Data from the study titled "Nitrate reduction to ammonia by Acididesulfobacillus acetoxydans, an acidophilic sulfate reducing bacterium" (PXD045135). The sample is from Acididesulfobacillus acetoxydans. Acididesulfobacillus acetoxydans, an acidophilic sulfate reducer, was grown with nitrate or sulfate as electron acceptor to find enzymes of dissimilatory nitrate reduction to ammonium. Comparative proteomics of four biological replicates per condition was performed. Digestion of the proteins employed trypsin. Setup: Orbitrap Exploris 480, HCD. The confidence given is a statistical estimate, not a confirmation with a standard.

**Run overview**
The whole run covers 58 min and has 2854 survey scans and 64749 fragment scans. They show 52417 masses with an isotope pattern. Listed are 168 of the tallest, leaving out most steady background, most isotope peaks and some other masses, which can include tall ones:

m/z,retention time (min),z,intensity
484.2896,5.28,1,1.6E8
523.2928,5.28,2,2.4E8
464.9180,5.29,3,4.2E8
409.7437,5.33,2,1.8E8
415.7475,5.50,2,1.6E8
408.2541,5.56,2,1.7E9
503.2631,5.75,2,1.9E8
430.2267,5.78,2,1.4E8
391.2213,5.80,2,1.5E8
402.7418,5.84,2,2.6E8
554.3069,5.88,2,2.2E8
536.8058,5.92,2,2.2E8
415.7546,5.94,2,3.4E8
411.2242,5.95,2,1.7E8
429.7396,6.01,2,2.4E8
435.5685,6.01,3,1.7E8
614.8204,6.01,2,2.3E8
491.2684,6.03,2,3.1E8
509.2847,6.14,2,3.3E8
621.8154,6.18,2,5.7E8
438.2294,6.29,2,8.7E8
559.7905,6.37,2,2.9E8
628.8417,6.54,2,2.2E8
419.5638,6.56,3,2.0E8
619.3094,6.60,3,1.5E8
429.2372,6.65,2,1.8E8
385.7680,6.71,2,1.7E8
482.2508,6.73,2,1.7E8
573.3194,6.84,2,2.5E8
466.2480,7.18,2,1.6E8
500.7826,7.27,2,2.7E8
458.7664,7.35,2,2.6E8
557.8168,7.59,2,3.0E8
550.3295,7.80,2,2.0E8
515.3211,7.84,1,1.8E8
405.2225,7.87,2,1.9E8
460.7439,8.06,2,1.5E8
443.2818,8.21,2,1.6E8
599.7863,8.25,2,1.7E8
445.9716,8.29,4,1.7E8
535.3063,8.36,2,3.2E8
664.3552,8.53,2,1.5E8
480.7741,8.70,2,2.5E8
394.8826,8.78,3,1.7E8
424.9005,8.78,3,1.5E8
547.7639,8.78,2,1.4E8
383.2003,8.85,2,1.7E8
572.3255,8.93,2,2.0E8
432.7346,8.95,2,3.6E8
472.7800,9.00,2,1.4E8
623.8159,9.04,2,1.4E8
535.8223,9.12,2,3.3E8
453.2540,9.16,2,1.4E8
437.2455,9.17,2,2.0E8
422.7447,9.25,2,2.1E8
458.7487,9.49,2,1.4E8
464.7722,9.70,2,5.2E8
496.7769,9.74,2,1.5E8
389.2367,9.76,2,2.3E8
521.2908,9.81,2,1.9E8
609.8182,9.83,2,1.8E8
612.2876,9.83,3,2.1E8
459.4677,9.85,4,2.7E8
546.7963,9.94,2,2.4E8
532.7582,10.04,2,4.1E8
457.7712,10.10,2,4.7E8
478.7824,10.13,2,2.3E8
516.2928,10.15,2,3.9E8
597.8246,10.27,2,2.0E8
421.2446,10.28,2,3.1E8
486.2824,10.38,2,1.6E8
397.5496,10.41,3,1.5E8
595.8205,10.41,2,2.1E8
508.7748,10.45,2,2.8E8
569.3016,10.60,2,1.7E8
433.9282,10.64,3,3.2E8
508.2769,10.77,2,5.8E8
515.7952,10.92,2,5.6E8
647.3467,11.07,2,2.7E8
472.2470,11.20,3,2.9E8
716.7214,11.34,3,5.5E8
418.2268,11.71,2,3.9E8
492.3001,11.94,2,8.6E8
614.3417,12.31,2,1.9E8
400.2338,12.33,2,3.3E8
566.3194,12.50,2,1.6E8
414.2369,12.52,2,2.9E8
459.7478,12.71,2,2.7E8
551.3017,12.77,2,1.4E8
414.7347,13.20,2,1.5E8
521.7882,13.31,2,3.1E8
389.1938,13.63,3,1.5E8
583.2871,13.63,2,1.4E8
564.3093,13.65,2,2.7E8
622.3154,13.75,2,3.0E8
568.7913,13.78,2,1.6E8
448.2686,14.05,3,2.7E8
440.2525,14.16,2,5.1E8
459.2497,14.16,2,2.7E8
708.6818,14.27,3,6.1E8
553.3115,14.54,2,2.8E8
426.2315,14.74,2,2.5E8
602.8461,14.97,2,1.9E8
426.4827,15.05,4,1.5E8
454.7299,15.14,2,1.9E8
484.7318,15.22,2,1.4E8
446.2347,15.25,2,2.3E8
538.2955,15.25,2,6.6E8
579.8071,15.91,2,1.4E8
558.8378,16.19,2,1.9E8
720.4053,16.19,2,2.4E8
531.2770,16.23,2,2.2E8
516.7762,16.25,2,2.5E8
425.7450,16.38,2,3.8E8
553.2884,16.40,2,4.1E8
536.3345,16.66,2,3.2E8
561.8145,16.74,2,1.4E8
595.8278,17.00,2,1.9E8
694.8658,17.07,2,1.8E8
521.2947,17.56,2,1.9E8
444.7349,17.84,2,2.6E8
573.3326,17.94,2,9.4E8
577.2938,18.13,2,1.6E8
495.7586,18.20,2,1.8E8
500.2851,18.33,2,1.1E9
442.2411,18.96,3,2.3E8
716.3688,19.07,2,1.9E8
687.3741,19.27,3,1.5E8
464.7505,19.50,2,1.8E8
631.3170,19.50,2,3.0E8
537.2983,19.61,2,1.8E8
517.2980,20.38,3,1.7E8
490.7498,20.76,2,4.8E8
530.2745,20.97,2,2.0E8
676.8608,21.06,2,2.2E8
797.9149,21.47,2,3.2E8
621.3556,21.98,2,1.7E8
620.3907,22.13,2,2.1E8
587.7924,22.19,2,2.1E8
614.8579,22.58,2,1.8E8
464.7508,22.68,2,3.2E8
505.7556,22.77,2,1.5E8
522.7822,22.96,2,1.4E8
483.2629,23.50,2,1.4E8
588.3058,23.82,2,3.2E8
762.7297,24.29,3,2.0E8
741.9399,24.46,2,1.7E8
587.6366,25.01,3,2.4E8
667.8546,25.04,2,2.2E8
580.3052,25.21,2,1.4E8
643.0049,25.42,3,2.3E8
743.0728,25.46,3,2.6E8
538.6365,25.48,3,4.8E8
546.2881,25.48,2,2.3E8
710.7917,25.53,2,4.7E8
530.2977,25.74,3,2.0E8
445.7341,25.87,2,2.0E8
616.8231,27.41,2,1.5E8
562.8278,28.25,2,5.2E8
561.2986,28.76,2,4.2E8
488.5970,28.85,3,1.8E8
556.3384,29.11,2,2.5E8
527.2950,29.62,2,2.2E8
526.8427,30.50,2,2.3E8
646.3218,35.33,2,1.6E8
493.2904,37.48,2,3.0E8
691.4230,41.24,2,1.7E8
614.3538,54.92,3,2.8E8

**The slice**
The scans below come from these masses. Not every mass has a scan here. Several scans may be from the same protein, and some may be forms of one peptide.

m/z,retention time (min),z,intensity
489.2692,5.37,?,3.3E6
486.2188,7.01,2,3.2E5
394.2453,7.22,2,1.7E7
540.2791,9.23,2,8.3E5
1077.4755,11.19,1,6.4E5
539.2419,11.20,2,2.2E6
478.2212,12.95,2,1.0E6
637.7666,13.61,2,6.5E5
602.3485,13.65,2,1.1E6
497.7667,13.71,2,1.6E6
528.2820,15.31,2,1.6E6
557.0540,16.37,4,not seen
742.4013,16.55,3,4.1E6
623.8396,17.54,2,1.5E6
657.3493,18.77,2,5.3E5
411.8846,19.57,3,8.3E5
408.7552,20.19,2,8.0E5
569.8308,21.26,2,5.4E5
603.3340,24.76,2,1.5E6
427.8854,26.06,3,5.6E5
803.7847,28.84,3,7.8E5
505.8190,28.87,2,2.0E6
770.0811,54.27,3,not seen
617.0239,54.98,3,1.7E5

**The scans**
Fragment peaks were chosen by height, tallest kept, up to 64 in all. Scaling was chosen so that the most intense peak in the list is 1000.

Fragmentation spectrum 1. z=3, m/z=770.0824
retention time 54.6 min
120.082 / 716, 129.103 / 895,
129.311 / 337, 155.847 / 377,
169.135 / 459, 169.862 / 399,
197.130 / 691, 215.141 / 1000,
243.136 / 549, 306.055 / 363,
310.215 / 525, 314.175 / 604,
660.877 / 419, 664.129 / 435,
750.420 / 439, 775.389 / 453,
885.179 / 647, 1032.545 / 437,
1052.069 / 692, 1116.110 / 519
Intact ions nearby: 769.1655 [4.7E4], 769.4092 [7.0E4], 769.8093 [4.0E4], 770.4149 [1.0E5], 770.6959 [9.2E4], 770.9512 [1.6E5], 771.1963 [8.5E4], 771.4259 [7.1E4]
Best hit: no peptide assigned

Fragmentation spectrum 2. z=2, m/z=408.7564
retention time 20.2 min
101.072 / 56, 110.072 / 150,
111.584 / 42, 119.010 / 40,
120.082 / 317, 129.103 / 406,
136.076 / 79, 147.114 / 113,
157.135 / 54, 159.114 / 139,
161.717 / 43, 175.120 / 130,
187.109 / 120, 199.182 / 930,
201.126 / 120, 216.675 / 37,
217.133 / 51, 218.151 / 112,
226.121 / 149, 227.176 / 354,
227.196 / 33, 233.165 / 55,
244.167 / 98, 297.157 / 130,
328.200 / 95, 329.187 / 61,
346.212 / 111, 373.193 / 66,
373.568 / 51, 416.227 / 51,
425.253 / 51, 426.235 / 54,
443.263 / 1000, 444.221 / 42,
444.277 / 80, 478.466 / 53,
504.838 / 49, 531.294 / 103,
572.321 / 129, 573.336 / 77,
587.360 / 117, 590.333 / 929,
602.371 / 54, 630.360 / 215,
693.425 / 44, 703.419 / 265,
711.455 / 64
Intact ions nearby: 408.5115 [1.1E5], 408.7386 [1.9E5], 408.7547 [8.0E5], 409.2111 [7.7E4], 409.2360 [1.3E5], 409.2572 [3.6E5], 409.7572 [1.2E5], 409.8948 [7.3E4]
Best hit: LLFPQAK (0.99)
Source protein: TIGR02688 protein (DEACI_0025, A0A8S0X1F5)
Peak labels:
* 147.114 = y1+
* 218.151 = y2+
* 346.212 = y3+
* 443.263 = y4+
* 590.333 = y5+
* 703.419 = y6+
* 227.176 = b2+
* 129.103 = y1-H2O+
* 201.126 = y2-NH3+
* 328.200 = y3-H2O+
* 329.187 = y3-NH3+
* 425.253 = y4-H2O+
* 426.235 = y4-NH3+
* 199.182 = a2+
* 226.121 = internal PQ
* 297.157 = internal PQA
* 101.072 = imm(Q)
* 120.082 = imm(F)

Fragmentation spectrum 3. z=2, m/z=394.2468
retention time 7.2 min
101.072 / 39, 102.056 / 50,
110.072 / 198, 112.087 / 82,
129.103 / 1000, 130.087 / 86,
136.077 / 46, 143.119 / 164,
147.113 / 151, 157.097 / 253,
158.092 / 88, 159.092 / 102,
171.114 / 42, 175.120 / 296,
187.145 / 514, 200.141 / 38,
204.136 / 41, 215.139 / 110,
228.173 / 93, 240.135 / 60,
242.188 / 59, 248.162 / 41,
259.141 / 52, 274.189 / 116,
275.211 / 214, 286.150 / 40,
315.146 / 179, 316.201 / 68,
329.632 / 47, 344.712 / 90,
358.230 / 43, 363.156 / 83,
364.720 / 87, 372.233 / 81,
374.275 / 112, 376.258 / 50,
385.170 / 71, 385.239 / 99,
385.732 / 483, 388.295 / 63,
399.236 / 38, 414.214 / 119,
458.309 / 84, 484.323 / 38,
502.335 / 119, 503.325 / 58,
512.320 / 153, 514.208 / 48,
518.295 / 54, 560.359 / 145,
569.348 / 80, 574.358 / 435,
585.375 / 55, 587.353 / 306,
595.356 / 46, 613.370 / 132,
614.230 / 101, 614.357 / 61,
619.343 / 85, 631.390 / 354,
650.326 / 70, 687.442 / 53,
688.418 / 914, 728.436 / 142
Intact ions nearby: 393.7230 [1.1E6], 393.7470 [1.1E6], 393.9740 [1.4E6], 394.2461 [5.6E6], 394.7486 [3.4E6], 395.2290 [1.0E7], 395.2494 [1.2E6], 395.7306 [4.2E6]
Best hit: VGAWVKK (0.99)
Source protein: HD/PDEase domain protein (DEACI_1804, A0A8S0WXT8)
Peak labels:
* 147.113 = y1+
* 275.211 = y2+
* 374.275 = y3+
* 560.359 = y4+
* 631.390 = y5+
* 316.201 = y5++
* 688.418 = y6+
* 344.712 = y6++
* 157.097 = b2+
* 414.214 = b4+
* 130.087 = y1-NH3+
* 129.103 = a2+
* 200.141 = a3+
* 385.239 = p-H2O++
* 385.732 = p-NH3++
* 228.173 = internal VK
* 315.146 = internal GAW
* 159.092 = imm(W)

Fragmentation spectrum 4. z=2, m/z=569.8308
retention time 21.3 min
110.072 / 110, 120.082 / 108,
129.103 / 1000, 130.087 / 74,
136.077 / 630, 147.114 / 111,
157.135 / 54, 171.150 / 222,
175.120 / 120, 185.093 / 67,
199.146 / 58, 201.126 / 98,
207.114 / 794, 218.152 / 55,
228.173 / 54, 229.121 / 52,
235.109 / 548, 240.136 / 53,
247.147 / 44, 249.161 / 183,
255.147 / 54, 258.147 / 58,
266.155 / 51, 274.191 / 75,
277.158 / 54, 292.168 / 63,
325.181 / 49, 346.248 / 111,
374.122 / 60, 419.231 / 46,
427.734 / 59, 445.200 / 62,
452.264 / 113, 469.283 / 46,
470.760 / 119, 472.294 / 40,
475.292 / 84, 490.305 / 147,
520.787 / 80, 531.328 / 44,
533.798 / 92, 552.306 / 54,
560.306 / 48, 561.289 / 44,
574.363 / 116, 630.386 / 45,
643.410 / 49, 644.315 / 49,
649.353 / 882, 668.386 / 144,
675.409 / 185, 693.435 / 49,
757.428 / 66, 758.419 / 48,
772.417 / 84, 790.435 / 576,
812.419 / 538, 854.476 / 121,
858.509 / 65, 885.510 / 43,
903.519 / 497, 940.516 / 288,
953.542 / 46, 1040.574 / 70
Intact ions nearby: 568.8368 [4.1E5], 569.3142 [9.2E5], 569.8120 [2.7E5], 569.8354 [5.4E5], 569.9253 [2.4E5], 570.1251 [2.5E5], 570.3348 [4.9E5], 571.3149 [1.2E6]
Best hit: VVKYPVMFR (0.99)
Source protein: Hydrogenase accessory protein HypB (DEACI_1592, A0A8S0XXC8)
Peak labels:
* 175.120 = y1+
* 552.306 = y4+
* 649.353 = y5+
* 325.181 = y5++
* 812.419 = y6+
* 940.516 = y7+
* 470.760 = y7++
* 199.146 = b2+
* 490.305 = b4+
* 472.294 = b4-H2O+
* 171.150 = a2+
* 120.082 = imm(F)
* 136.077 = imm(Y)

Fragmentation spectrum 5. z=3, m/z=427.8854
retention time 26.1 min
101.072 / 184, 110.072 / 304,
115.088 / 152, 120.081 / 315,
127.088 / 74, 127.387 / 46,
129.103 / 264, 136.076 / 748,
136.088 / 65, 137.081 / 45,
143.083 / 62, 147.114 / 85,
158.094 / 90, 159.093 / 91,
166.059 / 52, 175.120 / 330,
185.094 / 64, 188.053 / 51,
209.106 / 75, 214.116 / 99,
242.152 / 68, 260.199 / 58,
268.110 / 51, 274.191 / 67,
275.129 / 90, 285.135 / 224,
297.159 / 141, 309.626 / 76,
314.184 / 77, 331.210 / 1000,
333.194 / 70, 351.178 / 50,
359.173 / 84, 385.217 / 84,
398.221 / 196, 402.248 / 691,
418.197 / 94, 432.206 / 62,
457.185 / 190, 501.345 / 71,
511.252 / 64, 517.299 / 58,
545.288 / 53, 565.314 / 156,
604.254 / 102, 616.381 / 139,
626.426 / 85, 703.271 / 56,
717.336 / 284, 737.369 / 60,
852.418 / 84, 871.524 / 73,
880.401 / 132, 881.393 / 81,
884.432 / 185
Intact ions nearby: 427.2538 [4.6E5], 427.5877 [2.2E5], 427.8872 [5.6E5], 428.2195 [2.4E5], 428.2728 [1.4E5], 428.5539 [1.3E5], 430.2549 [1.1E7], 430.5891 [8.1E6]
Best hit: LFHFGDYAGVR (0.99)
Source protein: Phosphatidic acid phosphatase type 2/haloperoxidase (DEACI_1123, A0A8S0X439)
Peak labels:
* 175.120 = y1+
* 274.191 = y2+
* 331.210 = y3+
* 402.248 = y4+
* 565.314 = y5+
* 737.369 = y7+
* 884.432 = y8+
* 511.252 = y9++
* 398.221 = b3+
* 545.288 = b4+
* 717.336 = b6+
* 359.173 = b6++
* 880.401 = b7+
* 158.094 = y1-NH3+
* 314.184 = y3-NH3+
* 385.217 = y4-NH3+
* 517.299 = a4+
* 285.135 = internal FH
* 432.206 = internal FHF
* 457.185 = internal HFGD
* 110.072 = imm(H)
* 120.081 = imm(F)
* 136.076 = imm(Y)
* 137.081 = imm(Y) iso1

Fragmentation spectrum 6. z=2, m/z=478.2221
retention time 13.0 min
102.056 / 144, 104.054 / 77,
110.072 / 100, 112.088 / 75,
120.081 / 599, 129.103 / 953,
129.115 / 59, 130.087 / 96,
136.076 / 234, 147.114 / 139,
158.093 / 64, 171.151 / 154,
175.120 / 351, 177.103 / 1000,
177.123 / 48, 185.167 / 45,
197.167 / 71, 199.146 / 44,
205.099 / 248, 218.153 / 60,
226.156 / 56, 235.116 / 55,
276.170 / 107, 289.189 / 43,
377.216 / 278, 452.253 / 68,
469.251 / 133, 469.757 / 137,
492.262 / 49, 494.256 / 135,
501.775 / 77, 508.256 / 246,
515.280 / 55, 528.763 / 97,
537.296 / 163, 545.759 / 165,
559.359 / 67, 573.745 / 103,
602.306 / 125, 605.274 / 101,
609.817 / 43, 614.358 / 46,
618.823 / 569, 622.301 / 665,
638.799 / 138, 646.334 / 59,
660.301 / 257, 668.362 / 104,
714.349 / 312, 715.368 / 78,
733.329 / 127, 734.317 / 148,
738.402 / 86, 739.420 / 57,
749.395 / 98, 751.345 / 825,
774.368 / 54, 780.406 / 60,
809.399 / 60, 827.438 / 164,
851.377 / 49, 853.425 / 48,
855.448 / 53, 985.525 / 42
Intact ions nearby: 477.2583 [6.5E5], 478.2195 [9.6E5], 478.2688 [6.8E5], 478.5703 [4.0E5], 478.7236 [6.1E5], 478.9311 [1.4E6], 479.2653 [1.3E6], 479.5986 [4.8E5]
Best hit: GFENMTTR (0.99)
Source protein: Small, acid-soluble spore proteins, alpha/beta type (DEACI_2341, A0A8S0WP44)
Peak labels:
* 175.120 = y1+
* 276.170 = y2+
* 377.216 = y3+
* 508.256 = y4+
* 622.301 = y5+
* 751.345 = y6+
* 205.099 = b2+
* 158.093 = y1-NH3+
* 605.274 = y5-NH3+
* 733.329 = y6-H2O+
* 734.317 = y6-NH3+
* 177.103 = a2+
* 102.056 = imm(E)
* 104.054 = imm(M)
* 112.088 = imm(R-NH3)
* 120.081 = imm(F)
* 129.115 = imm(R)
Probably co-isolated: KIFDYAAK, 2+, precursor 478.27. Ions: y1+ 147.114, y2+ 218.153, y3+ 289.189, y4+ 452.253, y6+ 714.349, y7+ 827.438

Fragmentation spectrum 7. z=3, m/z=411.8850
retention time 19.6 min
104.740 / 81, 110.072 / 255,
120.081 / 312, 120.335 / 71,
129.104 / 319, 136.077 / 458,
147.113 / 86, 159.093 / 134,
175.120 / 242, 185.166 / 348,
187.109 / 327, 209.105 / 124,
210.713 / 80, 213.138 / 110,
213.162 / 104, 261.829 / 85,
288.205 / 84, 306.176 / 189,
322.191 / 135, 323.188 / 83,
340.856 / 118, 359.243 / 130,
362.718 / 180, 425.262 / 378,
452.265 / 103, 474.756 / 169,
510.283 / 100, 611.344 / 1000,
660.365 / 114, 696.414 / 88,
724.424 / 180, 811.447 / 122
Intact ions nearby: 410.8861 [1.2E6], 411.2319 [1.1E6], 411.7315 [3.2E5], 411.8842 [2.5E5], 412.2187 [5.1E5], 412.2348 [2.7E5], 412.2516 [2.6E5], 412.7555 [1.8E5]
Best hit: DVAHDLSHALR (0.99)
Source protein: HD/PDEase domain protein (DEACI_1804, A0A8S0WXT8)
Peak labels:
* 175.120 = y1+
* 288.205 = y2+
* 359.243 = y3+
* 696.414 = y6+
* 811.447 = y7+
* 474.756 = y8++
* 187.109 = a2+
* 322.191 = internal HAL
* 110.072 = imm(H)

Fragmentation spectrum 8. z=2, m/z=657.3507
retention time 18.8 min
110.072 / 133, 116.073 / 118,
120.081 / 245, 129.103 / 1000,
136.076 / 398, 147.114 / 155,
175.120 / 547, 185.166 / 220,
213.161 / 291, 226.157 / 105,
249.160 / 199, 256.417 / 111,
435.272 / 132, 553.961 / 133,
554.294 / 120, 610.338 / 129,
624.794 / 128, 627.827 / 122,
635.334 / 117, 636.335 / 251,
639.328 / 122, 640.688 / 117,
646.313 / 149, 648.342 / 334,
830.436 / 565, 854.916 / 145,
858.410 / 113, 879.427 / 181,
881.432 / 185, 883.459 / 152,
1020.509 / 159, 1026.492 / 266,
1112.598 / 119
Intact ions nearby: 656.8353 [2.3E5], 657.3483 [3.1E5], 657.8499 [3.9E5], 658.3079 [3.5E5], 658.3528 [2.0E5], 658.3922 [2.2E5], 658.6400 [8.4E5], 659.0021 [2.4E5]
Best hit: YLRESTEFLR (0.90)
Source protein: Probable septum site-determining protein MinC (minC, A0A8S0WKK3)
Peak labels:
* 175.120 = y1+
* 435.272 = y3+
* 881.432 = y7+
* 879.427 = b7+
* 1026.492 = b8+
* 1020.509 = y8-NH3+
* 249.160 = a2+
* 648.342 = p-H2O++
* 120.081 = imm(F)
* 136.076 = imm(Y)

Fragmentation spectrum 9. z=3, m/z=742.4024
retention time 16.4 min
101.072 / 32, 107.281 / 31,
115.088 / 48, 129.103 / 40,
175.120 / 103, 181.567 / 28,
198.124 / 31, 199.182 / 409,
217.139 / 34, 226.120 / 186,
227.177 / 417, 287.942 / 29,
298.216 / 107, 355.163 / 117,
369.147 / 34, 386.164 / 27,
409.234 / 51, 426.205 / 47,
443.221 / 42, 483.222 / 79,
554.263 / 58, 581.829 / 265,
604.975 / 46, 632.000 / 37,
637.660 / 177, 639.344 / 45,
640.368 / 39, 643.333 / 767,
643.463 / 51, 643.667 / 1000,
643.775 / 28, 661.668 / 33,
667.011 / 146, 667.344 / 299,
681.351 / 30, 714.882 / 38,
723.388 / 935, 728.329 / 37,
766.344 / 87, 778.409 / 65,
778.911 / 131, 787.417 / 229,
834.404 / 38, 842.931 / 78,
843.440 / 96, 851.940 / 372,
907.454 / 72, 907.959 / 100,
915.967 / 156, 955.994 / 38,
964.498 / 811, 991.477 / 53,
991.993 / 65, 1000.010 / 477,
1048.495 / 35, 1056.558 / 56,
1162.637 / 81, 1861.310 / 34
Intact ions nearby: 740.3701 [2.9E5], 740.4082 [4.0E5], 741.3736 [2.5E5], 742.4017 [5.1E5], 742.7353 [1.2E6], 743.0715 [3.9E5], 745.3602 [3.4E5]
Best hit: IIAPQEQPADQGGEILRPHR (0.99)
Source protein: Holliday junction branch migration complex subunit RuvB (ruvB, A0A8S0X5I6)
Peak labels:
* 175.120 = y1+
* 409.234 = y3+
* 581.829 = y10++
* 639.344 = y11++
* 723.388 = y13++
* 787.417 = y14++
* 851.940 = y15++
* 915.967 = y16++
* 964.498 = y17++
* 643.333 = y17+++
* 1000.010 = y18++
* 667.011 = y18+++
* 1056.558 = y19++
* 227.177 = b2+
* 298.216 = b3+
* 714.882 = y13-NH3++
* 778.409 = y14-H2O++
* 778.911 = y14-NH3++
* 842.931 = y15-H2O++
* 907.454 = y16-NH3++
* 199.182 = a2+
* 198.124 = internal PQ-CO
* 226.120 = internal PQ
* 355.163 = internal PQE
* 426.205 = internal APQE
* 483.222 = internal PQEQ
* 101.072 = imm(Q)
* 643.667 = y17+++ iso1
* 667.344 = y18+++ iso1
* 843.440 = y15-H2O++ iso1
* 907.959 = y16-NH3++ iso1

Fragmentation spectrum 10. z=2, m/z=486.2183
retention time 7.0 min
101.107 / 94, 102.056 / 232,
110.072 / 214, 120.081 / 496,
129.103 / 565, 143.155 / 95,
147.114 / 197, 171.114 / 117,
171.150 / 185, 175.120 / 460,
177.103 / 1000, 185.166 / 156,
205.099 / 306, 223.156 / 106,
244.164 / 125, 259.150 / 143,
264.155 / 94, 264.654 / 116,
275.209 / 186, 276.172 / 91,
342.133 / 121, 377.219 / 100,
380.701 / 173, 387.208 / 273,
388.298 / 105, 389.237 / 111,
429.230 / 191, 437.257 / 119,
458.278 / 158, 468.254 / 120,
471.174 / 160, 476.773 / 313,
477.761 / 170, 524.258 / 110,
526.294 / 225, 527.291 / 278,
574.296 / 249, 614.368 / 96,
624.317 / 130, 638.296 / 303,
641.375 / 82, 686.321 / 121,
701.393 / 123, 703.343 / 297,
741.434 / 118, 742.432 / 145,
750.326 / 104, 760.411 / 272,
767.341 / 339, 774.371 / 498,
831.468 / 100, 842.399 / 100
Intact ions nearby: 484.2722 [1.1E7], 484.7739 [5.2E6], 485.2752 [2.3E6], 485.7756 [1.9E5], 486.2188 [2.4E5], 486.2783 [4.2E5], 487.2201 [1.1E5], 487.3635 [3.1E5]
Relative to scan 6, the neutral mass is about 15.99 Da heavier. Shared peaks include that scan's b2+, y1+, y2+ and y3+. Moved by the same mass: that scan's y4+ to 524.258, y5+ to 638.296, y6+ to 767.341.
Best hit: GFENM[Oxidation]TTR (0.99)
Source protein: Small, acid-soluble spore proteins, alpha/beta type (DEACI_2341, A0A8S0WP44)
Peak labels:
* 175.120 = y1+
* 276.172 = y2+
* 377.219 = y3+
* 524.258 = y4+
* 638.296 = y5+
* 767.341 = y6+
* 205.099 = b2+
* 574.296 = y5-CH4SO+
* 703.343 = y6-CH4SO+
* 177.103 = a2+
* 102.056 = imm(E)
* 120.081 = imm(F)

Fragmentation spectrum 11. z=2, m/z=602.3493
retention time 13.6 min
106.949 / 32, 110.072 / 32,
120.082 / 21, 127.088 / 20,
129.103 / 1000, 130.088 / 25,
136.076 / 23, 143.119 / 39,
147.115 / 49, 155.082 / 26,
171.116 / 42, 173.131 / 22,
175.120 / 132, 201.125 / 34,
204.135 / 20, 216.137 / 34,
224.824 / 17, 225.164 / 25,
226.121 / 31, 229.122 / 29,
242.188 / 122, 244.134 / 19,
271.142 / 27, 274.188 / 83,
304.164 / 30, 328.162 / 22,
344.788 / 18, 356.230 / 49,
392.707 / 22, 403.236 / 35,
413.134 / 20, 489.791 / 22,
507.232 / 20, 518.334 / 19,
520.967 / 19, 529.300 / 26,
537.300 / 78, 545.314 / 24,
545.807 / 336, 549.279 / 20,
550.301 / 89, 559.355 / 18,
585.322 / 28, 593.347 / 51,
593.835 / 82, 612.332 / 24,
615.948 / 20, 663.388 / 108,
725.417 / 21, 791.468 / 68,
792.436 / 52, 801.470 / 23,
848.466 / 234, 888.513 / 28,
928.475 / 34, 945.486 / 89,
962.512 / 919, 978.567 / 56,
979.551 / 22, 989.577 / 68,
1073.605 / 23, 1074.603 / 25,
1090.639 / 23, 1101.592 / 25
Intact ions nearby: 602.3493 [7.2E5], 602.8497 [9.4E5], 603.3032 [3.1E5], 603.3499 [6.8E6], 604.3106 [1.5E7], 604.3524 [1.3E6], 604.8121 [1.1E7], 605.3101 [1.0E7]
Best hit: IKNGQLFVER (0.99)
Source protein: Probable septum site-determining protein MinC (minC, A0A8S0WKK3)
Peak labels:
* 175.120 = y1+
* 304.164 = y2+
* 403.236 = y3+
* 550.301 = y4+
* 663.388 = y5+
* 848.466 = y7+
* 962.512 = y8+
* 545.807 = y9++
* 242.188 = b2+
* 356.230 = b3+
* 801.470 = b7+
* 945.486 = y8-NH3+
* 537.300 = y9-NH3++
* 225.164 = b2-NH3+
* 593.347 = p-H2O++
* 593.835 = p-NH3++
* 201.125 = internal VE-CO
* 229.122 = internal VE
* 120.082 = imm(F)

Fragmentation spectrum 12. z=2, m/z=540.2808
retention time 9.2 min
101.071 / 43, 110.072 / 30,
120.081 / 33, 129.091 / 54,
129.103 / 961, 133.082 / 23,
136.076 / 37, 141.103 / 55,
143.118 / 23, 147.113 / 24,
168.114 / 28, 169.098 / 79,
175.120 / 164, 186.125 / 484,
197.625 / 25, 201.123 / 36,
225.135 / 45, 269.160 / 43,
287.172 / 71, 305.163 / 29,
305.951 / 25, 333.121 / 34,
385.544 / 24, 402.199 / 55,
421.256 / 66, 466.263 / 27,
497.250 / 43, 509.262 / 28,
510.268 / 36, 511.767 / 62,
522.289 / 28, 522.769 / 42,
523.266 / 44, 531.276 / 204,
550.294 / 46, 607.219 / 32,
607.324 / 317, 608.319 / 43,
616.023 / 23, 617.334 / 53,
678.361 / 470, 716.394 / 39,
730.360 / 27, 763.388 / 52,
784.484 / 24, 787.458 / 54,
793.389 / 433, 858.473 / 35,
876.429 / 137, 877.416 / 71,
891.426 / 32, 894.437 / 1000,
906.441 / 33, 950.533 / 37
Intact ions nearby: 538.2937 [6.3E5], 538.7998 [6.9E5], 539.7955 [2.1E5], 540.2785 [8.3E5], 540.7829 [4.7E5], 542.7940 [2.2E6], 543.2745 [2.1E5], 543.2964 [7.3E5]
Best hit: GKTDAGEVFR (0.99)
Source protein: TIGR02677 family protein (DEACI_0469, A0A8S0W367)
Peak labels:
* 175.120 = y1+
* 421.256 = y3+
* 550.294 = y4+
* 607.324 = y5+
* 678.361 = y6+
* 793.389 = y7+
* 894.437 = y8+
* 511.767 = y9++
* 186.125 = b2+
* 287.172 = b3+
* 402.199 = b4+
* 305.163 = y2-NH3+
* 876.429 = y8-H2O+
* 877.416 = y8-NH3+
* 168.114 = b2-H2O+
* 169.098 = b2-NH3+
* 269.160 = b3-H2O+
* 531.276 = p-H2O++
* 120.081 = imm(F)

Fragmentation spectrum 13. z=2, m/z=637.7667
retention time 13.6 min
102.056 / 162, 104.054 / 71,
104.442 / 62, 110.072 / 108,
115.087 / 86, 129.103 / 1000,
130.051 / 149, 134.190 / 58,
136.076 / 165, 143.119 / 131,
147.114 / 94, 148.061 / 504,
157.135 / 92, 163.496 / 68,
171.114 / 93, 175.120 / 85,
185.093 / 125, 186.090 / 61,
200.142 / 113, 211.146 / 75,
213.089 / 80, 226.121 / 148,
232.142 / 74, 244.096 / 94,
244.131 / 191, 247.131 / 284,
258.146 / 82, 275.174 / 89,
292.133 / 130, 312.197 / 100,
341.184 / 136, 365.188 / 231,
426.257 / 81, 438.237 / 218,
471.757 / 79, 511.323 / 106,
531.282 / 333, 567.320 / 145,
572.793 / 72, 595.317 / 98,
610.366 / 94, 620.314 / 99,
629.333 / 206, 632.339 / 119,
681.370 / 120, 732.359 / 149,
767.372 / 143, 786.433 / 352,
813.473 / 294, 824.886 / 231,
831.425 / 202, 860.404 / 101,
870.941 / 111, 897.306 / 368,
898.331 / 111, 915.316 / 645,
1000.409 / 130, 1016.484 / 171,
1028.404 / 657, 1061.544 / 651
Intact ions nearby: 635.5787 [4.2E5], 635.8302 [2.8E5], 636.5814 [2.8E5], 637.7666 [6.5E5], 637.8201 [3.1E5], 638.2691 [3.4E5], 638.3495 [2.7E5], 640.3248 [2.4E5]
Best hit: EMSEHGEDIVE (0.90)
Source protein: Small, acid-soluble spore proteins, alpha/beta type (DEACI_2341, A0A8S0WP44)
Peak labels:
* 148.061 = y1+
* 247.131 = y2+
* 915.316 = b8+
* 1028.404 = b9+
* 130.051 = y1-H2O+
* 897.306 = b8-H2O+
* 102.056 = a1+
* 1000.409 = a9+
* 104.054 = imm(M)
* 110.072 = imm(H)

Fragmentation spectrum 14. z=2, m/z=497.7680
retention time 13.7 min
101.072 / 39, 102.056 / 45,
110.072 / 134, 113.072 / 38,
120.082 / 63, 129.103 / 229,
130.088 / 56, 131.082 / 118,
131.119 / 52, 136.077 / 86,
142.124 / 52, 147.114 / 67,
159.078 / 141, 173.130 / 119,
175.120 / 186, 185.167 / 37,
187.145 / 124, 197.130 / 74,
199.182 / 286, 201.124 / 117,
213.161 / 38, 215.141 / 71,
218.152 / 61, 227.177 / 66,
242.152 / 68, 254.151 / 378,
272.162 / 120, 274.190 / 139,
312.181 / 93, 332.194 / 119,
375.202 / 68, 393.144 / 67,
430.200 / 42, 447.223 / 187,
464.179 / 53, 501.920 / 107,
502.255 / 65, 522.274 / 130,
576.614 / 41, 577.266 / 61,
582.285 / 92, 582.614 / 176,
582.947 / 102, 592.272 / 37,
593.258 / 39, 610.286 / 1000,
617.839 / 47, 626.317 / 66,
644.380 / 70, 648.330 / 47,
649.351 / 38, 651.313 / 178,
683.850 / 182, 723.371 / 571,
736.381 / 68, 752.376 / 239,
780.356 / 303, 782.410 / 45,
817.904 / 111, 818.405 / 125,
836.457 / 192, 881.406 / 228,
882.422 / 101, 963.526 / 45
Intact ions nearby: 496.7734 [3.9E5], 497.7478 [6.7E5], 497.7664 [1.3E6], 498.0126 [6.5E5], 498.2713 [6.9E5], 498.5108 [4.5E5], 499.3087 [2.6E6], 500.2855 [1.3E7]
Best hit: ASLIYDNAK (0.99)
Source protein: TIGR02688 protein (DEACI_0025, A0A8S0X1F5)
Peak labels:
* 147.114 = y1+
* 218.152 = y2+
* 332.194 = y3+
* 447.223 = y4+
* 610.286 = y5+
* 723.371 = y6+
* 836.457 = y7+
* 159.078 = b2+
* 272.162 = b3+
* 129.103 = y1-H2O+
* 130.088 = y1-NH3+
* 201.124 = y2-NH3+
* 430.200 = y4-NH3+
* 592.272 = y5-H2O+
* 593.258 = y5-NH3+
* 254.151 = b3-H2O+
* 131.082 = a2+
* 199.182 = internal LI-CO
* 227.177 = internal LI
* 393.144 = internal YDN
* 464.179 = internal YDNA
* 136.077 = imm(Y)

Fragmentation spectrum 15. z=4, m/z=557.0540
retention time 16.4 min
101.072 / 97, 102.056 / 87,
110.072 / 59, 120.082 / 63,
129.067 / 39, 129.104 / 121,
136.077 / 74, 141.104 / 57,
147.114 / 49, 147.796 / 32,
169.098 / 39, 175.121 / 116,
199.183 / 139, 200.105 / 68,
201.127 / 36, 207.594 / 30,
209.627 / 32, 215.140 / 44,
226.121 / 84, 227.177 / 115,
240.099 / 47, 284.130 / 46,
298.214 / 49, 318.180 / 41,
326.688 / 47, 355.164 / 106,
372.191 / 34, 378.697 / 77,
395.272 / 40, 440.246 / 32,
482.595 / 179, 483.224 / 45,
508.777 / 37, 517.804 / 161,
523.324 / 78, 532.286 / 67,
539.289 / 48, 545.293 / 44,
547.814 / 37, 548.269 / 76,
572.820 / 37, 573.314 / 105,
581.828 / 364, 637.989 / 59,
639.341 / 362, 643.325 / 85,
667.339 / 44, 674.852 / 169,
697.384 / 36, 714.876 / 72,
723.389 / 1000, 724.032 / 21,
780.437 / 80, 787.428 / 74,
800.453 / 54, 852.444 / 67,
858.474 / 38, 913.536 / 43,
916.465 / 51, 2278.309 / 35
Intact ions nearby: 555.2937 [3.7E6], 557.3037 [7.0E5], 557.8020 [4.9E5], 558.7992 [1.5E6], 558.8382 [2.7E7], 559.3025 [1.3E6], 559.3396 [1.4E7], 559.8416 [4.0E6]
The same neutral mass as scan 9, in a different charge state and at about the same time. Shared peaks include scan 9's b2+, b3+, y1+, y10++, y11++, y13++, y14++ and y17+++.
Best hit: IIAPQEQPADQGGEILRPHR (0.99)
Source protein: Holliday junction branch migration complex subunit RuvB (ruvB, A0A8S0X5I6)
Peak labels:
* 175.121 = y1+
* 517.804 = y9++
* 581.828 = y10++
* 639.341 = y11++
* 674.852 = y12++
* 723.389 = y13++
* 482.595 = y13+++
* 787.428 = y14++
* 643.325 = y17+++
* 227.177 = b2+
* 298.214 = b3+
* 395.272 = b4+
* 523.324 = b5+
* 780.437 = b7+
* 572.820 = y10-H2O++
* 573.314 = y10-NH3++
* 714.876 = y13-NH3++
* 199.183 = a2+
* 141.104 = internal AP-CO
* 169.098 = internal AP
* 226.121 = internal PQ
* 355.164 = internal PQE
* 483.224 = internal PQEQ
* 101.072 = imm(Q)
* 102.056 = imm(E)
* 110.072 = imm(H)

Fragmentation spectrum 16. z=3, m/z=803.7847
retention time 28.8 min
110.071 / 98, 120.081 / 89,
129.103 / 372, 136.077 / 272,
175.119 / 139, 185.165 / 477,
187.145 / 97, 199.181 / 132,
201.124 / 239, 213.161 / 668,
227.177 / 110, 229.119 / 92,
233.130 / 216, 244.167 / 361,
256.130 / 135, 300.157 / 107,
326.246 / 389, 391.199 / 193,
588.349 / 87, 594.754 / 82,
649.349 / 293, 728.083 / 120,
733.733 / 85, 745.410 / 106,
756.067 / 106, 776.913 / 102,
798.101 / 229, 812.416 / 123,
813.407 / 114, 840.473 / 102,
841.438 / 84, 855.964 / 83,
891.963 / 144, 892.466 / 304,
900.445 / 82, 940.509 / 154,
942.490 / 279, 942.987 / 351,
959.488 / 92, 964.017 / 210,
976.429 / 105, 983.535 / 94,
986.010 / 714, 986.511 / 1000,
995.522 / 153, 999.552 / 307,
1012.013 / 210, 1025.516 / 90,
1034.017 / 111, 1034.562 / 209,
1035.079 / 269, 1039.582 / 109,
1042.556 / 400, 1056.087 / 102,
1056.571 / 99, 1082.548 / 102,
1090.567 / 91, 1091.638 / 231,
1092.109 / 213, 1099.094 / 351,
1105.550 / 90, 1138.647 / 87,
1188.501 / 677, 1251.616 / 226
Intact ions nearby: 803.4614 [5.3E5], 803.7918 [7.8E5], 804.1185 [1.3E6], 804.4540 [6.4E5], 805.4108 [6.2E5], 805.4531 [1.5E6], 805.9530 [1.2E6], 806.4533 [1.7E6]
Relative to scan 4, the neutral mass is about 1270.69 Da heavier. Shared peaks include scan 4's y1+, y5+, y6+ and y7+.
Best hit: LVLLSTTEGNDKVVKYPVMFR (0.99)
Source protein: Hydrogenase accessory protein HypB (DEACI_1592, A0A8S0XXC8)
Peak labels:
* 175.119 = y1+
* 649.349 = y5+
* 812.416 = y6+
* 940.509 = y7+
* 1039.582 = y8+
* 1138.647 = y9+
* 776.913 = y13++
* 841.438 = y14++
* 891.963 = y15++
* 942.490 = y16++
* 986.010 = y17++
* 1042.556 = y18++
* 1099.094 = y19++
* 213.161 = b2+
* 326.246 = b3+
* 1034.017 = y18-NH3++
* 1090.567 = y19-NH3++
* 185.165 = a2+
* 798.101 = p-NH3+++
* 120.081 = imm(F)
* 136.077 = imm(Y)
* 892.466 = y15++ iso1
* 942.987 = y16++ iso1
* 986.511 = y17++ iso1

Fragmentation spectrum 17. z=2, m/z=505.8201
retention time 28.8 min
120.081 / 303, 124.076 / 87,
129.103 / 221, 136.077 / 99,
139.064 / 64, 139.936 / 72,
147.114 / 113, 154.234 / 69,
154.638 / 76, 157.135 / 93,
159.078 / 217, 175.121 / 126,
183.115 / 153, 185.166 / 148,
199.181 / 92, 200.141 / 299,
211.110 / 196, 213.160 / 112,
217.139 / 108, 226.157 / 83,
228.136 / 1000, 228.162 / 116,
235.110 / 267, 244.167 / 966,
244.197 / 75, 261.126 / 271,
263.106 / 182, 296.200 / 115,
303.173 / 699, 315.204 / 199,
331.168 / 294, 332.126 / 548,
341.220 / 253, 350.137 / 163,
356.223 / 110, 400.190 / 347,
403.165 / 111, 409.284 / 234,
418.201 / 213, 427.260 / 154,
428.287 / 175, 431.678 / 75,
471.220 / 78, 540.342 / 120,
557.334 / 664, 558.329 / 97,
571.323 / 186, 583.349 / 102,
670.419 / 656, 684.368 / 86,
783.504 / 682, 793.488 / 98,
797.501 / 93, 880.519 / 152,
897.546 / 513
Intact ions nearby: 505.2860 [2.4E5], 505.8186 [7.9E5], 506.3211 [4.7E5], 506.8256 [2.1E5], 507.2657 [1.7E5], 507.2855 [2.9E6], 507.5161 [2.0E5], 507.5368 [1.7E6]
Best hit: INLIELAPK (0.99)
Source protein: TIGR02688 protein (DEACI_0025, A0A8S0X1F5)
Peak labels:
* 147.114 = y1+
* 244.167 = y2+
* 315.204 = y3+
* 428.287 = y4+
* 557.334 = y5+
* 670.419 = y6+
* 783.504 = y7+
* 897.546 = y8+
* 228.136 = b2+
* 341.220 = b3+
* 583.349 = b5+
* 129.103 = y1-H2O+
* 226.157 = y2-H2O+
* 880.519 = y8-NH3+
* 211.110 = b2-NH3+
* 200.141 = a2+
* 356.223 = internal LIE
* 427.260 = internal IELA

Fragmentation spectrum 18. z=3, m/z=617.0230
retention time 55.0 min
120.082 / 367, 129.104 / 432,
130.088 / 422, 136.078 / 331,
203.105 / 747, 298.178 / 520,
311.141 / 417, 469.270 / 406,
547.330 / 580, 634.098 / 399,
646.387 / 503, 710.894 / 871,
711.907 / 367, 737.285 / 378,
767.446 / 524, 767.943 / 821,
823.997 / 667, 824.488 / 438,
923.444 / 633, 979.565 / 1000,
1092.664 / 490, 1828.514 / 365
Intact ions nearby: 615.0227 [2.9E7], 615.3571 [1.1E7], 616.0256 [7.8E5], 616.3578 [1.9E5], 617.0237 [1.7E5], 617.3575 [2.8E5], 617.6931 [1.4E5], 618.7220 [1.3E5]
Best hit: TTLLEQALGYLTKELR (0.90)
Source protein: Hydrogenase accessory protein HypB (DEACI_1592, A0A8S0XXC8)
Peak labels:
* 646.387 = y5+
* 979.565 = y8+
* 1092.664 = y9+
* 710.894 = y12++
* 767.446 = y13++
* 823.997 = y14++
* 203.105 = b2+
* 298.178 = b3-H2O+
* 136.078 = imm(Y)
* 767.943 = y13++ iso1

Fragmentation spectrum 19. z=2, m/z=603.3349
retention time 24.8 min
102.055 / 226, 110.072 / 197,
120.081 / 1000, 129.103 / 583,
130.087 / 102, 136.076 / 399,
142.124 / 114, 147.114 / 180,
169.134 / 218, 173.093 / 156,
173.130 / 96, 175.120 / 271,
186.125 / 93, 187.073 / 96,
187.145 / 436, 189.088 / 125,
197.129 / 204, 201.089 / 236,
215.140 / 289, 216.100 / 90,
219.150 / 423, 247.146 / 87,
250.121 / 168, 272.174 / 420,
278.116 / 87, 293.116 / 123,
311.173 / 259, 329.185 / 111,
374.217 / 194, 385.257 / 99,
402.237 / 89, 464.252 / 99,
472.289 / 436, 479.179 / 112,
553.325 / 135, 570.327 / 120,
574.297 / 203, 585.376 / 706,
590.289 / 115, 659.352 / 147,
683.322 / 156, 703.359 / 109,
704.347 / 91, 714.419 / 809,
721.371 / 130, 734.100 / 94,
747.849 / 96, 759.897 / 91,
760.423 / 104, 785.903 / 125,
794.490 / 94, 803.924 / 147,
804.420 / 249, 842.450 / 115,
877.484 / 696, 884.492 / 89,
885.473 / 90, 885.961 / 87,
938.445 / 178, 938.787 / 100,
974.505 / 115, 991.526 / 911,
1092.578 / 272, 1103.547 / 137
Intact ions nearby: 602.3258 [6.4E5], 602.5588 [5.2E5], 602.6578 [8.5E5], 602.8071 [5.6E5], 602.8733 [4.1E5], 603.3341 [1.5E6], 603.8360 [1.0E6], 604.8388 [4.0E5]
Best hit: LTNYELSIPR (0.99)
Source protein: TIGR02677 family protein (DEACI_0469, A0A8S0W367)
Peak labels:
* 175.120 = y1+
* 272.174 = y2+
* 385.257 = y3+
* 472.289 = y4+
* 585.376 = y5+
* 714.419 = y6+
* 877.484 = y7+
* 991.526 = y8+
* 1092.578 = y9+
* 215.140 = b2+
* 329.185 = b3+
* 974.505 = y8-NH3+
* 197.129 = b2-H2O+
* 311.173 = b3-H2O+
* 187.145 = a2+
* 216.100 = internal TN
* 250.121 = internal NY-CO
* 278.116 = internal NY
* 293.116 = internal YE
* 102.055 = imm(E)
* 136.076 = imm(Y)

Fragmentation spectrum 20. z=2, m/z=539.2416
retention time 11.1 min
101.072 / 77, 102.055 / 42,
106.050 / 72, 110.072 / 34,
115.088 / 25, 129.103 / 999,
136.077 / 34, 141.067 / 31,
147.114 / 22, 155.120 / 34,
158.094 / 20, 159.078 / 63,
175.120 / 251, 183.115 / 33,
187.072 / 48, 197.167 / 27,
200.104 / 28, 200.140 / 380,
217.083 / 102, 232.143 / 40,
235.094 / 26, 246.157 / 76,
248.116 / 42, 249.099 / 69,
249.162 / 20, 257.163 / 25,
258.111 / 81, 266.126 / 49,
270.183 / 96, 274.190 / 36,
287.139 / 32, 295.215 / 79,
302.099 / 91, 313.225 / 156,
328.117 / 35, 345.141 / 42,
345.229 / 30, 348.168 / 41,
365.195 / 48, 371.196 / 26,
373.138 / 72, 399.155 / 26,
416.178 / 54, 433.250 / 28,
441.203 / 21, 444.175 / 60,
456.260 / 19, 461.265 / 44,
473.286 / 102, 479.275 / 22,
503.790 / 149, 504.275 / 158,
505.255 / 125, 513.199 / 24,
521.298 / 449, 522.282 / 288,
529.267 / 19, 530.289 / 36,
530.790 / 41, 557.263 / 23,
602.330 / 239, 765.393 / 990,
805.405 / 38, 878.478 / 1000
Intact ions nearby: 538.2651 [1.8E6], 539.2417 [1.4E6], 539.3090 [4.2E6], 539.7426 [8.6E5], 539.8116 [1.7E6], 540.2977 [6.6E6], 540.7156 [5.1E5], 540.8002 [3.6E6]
Best hit: ADDAALSAQES (0.90)
Source protein: DUF5320 domain-containing protein (DEACI_1465, A0A8S0WNX9)
Peak labels:
* 106.050 = y1+
* 235.094 = y2+
* 187.072 = b2+
* 302.099 = b3+
* 373.138 = b4+
* 444.175 = b5+
* 557.263 = b6+
* 217.083 = y2-H2O+
* 345.141 = y3-H2O+
* 416.178 = y4-H2O+
* 159.078 = a2+
* 529.267 = a6+
* 101.072 = imm(Q)
* 102.055 = imm(E)
Probably co-isolated: AKIYEQIGR, 2+, precursor 539.31. Ions: y1+ 175.120, b2+ 200.140, y2+ 232.143, b3+ 313.225, y3+ 345.229, y4+ 473.286, y5+ 602.330, y6+ 765.393, y7+ 878.478

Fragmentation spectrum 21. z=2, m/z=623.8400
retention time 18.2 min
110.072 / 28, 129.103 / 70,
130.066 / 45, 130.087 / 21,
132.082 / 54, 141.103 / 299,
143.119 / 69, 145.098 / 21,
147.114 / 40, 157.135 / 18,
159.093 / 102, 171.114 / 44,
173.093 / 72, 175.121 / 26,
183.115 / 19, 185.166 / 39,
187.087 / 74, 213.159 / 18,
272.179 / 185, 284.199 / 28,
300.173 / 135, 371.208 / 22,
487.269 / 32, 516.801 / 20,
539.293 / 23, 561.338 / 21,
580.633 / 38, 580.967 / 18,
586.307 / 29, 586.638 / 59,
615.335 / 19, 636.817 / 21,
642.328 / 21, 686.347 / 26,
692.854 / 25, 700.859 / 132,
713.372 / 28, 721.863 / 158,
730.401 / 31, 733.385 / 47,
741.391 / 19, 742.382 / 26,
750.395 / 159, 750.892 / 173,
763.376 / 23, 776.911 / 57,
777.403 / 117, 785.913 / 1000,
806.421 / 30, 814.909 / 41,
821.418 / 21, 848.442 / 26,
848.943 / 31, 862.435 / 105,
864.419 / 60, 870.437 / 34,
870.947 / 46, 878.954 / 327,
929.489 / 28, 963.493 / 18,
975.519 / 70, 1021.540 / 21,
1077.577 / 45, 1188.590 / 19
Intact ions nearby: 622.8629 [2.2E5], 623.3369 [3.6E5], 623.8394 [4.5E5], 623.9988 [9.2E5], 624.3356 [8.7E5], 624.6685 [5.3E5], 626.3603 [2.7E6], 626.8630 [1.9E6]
Best hit: TAVIEGDIATTR (0.90)
Source protein: Hydrogenase accessory protein HypB (DEACI_1592, A0A8S0XXC8)
Peak labels:
* 175.121 = y1+
* 561.338 = y5+
* 733.385 = y7+
* 862.435 = y8+
* 975.519 = y9+
* 173.093 = b2+
* 686.347 = b7+
* 145.098 = a2+
* 615.335 = p-NH3++

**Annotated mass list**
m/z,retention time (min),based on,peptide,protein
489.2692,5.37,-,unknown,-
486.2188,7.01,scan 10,GFENM[Oxidation]TTR,"Small, acid-soluble spore proteins, alpha/beta type (A0A8S0WP44)"
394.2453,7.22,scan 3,VGAWVKK,HD/PDEase domain protein (A0A8S0WXT8)
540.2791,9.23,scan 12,GKTDAGEVFR,TIGR02677 family protein (A0A8S0W367)
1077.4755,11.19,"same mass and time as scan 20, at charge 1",ADDAALSAQES,DUF5320 domain-containing protein (A0A8S0WNX9)
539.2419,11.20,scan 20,ADDAALSAQES,DUF5320 domain-containing protein (A0A8S0WNX9)
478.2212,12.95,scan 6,GFENMTTR,"Small, acid-soluble spore proteins, alpha/beta type (A0A8S0WP44)"
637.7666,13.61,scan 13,EMSEHGEDIVE,"Small, acid-soluble spore proteins, alpha/beta type (A0A8S0WP44)"
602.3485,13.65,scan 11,IKNGQLFVER,minC
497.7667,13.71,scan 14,ASLIYDNAK,TIGR02688 protein (A0A8S0X1F5)
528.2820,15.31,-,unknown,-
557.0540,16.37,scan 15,IIAPQEQPADQGGEILRPHR,ruvB
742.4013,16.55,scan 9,IIAPQEQPADQGGEILRPHR,ruvB
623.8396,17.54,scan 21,TAVIEGDIATTR,Hydrogenase accessory protein HypB (A0A8S0XXC8)
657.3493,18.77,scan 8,YLRESTEFLR,minC
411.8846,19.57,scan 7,DVAHDLSHALR,HD/PDEase domain protein (A0A8S0WXT8)
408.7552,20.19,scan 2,LLFPQAK,TIGR02688 protein (A0A8S0X1F5)
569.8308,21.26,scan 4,VVKYPVMFR,Hydrogenase accessory protein HypB (A0A8S0XXC8)
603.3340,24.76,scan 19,LTNYELSIPR,TIGR02677 family protein (A0A8S0W367)
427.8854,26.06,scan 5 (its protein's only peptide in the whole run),LFHFGDYAGVR,Phosphatidic acid phosphatase type 2/haloperoxidase (A0A8S0X439) (rests on one peptide)
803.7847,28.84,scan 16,LVLLSTTEGNDKVVKYPVMFR,Hydrogenase accessory protein HypB (A0A8S0XXC8)
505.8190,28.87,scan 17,INLIELAPK,TIGR02688 protein (A0A8S0X1F5)
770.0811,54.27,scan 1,unknown,-
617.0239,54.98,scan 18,TTLLEQALGYLTKELR,Hydrogenase accessory protein HypB (A0A8S0XXC8)

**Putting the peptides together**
- Scans 2, 14 and 17: 3 peptides of TIGR02688 protein (DEACI_0025, A0A8S0X1F5). These scans cover residues 221-229, 255-263 and 424-430 of its 482 residues.
- Scans 3 and 7: 2 peptides of HD/PDEase domain protein (DEACI_1804, A0A8S0WXT8). These scans cover residues 23-40 of its 206 residues.
- Scans 4, 16, 18 and 21: 4 peptides of Hydrogenase accessory protein HypB (DEACI_1592, A0A8S0XXC8). These scans cover residues 45-72 and 137-157 of its 223 residues.
- Scans 6, 10 and 13: 2 peptides of Small, acid-soluble spore proteins, alpha/beta type (DEACI_2341, A0A8S0WP44). These scans cover residues 36-43 and 63-73 of its 73 residues.
- Scans 8 and 11: 2 peptides of Probable septum site-determining protein MinC (minC, A0A8S0WKK3). These scans cover residues 36-45 and 204-213 of its 224 residues.
- Scans 12 and 19: 2 peptides of TIGR02677 family protein (DEACI_0469, A0A8S0W367). These scans cover residues 244-253 and 461-470 of its 505 residues.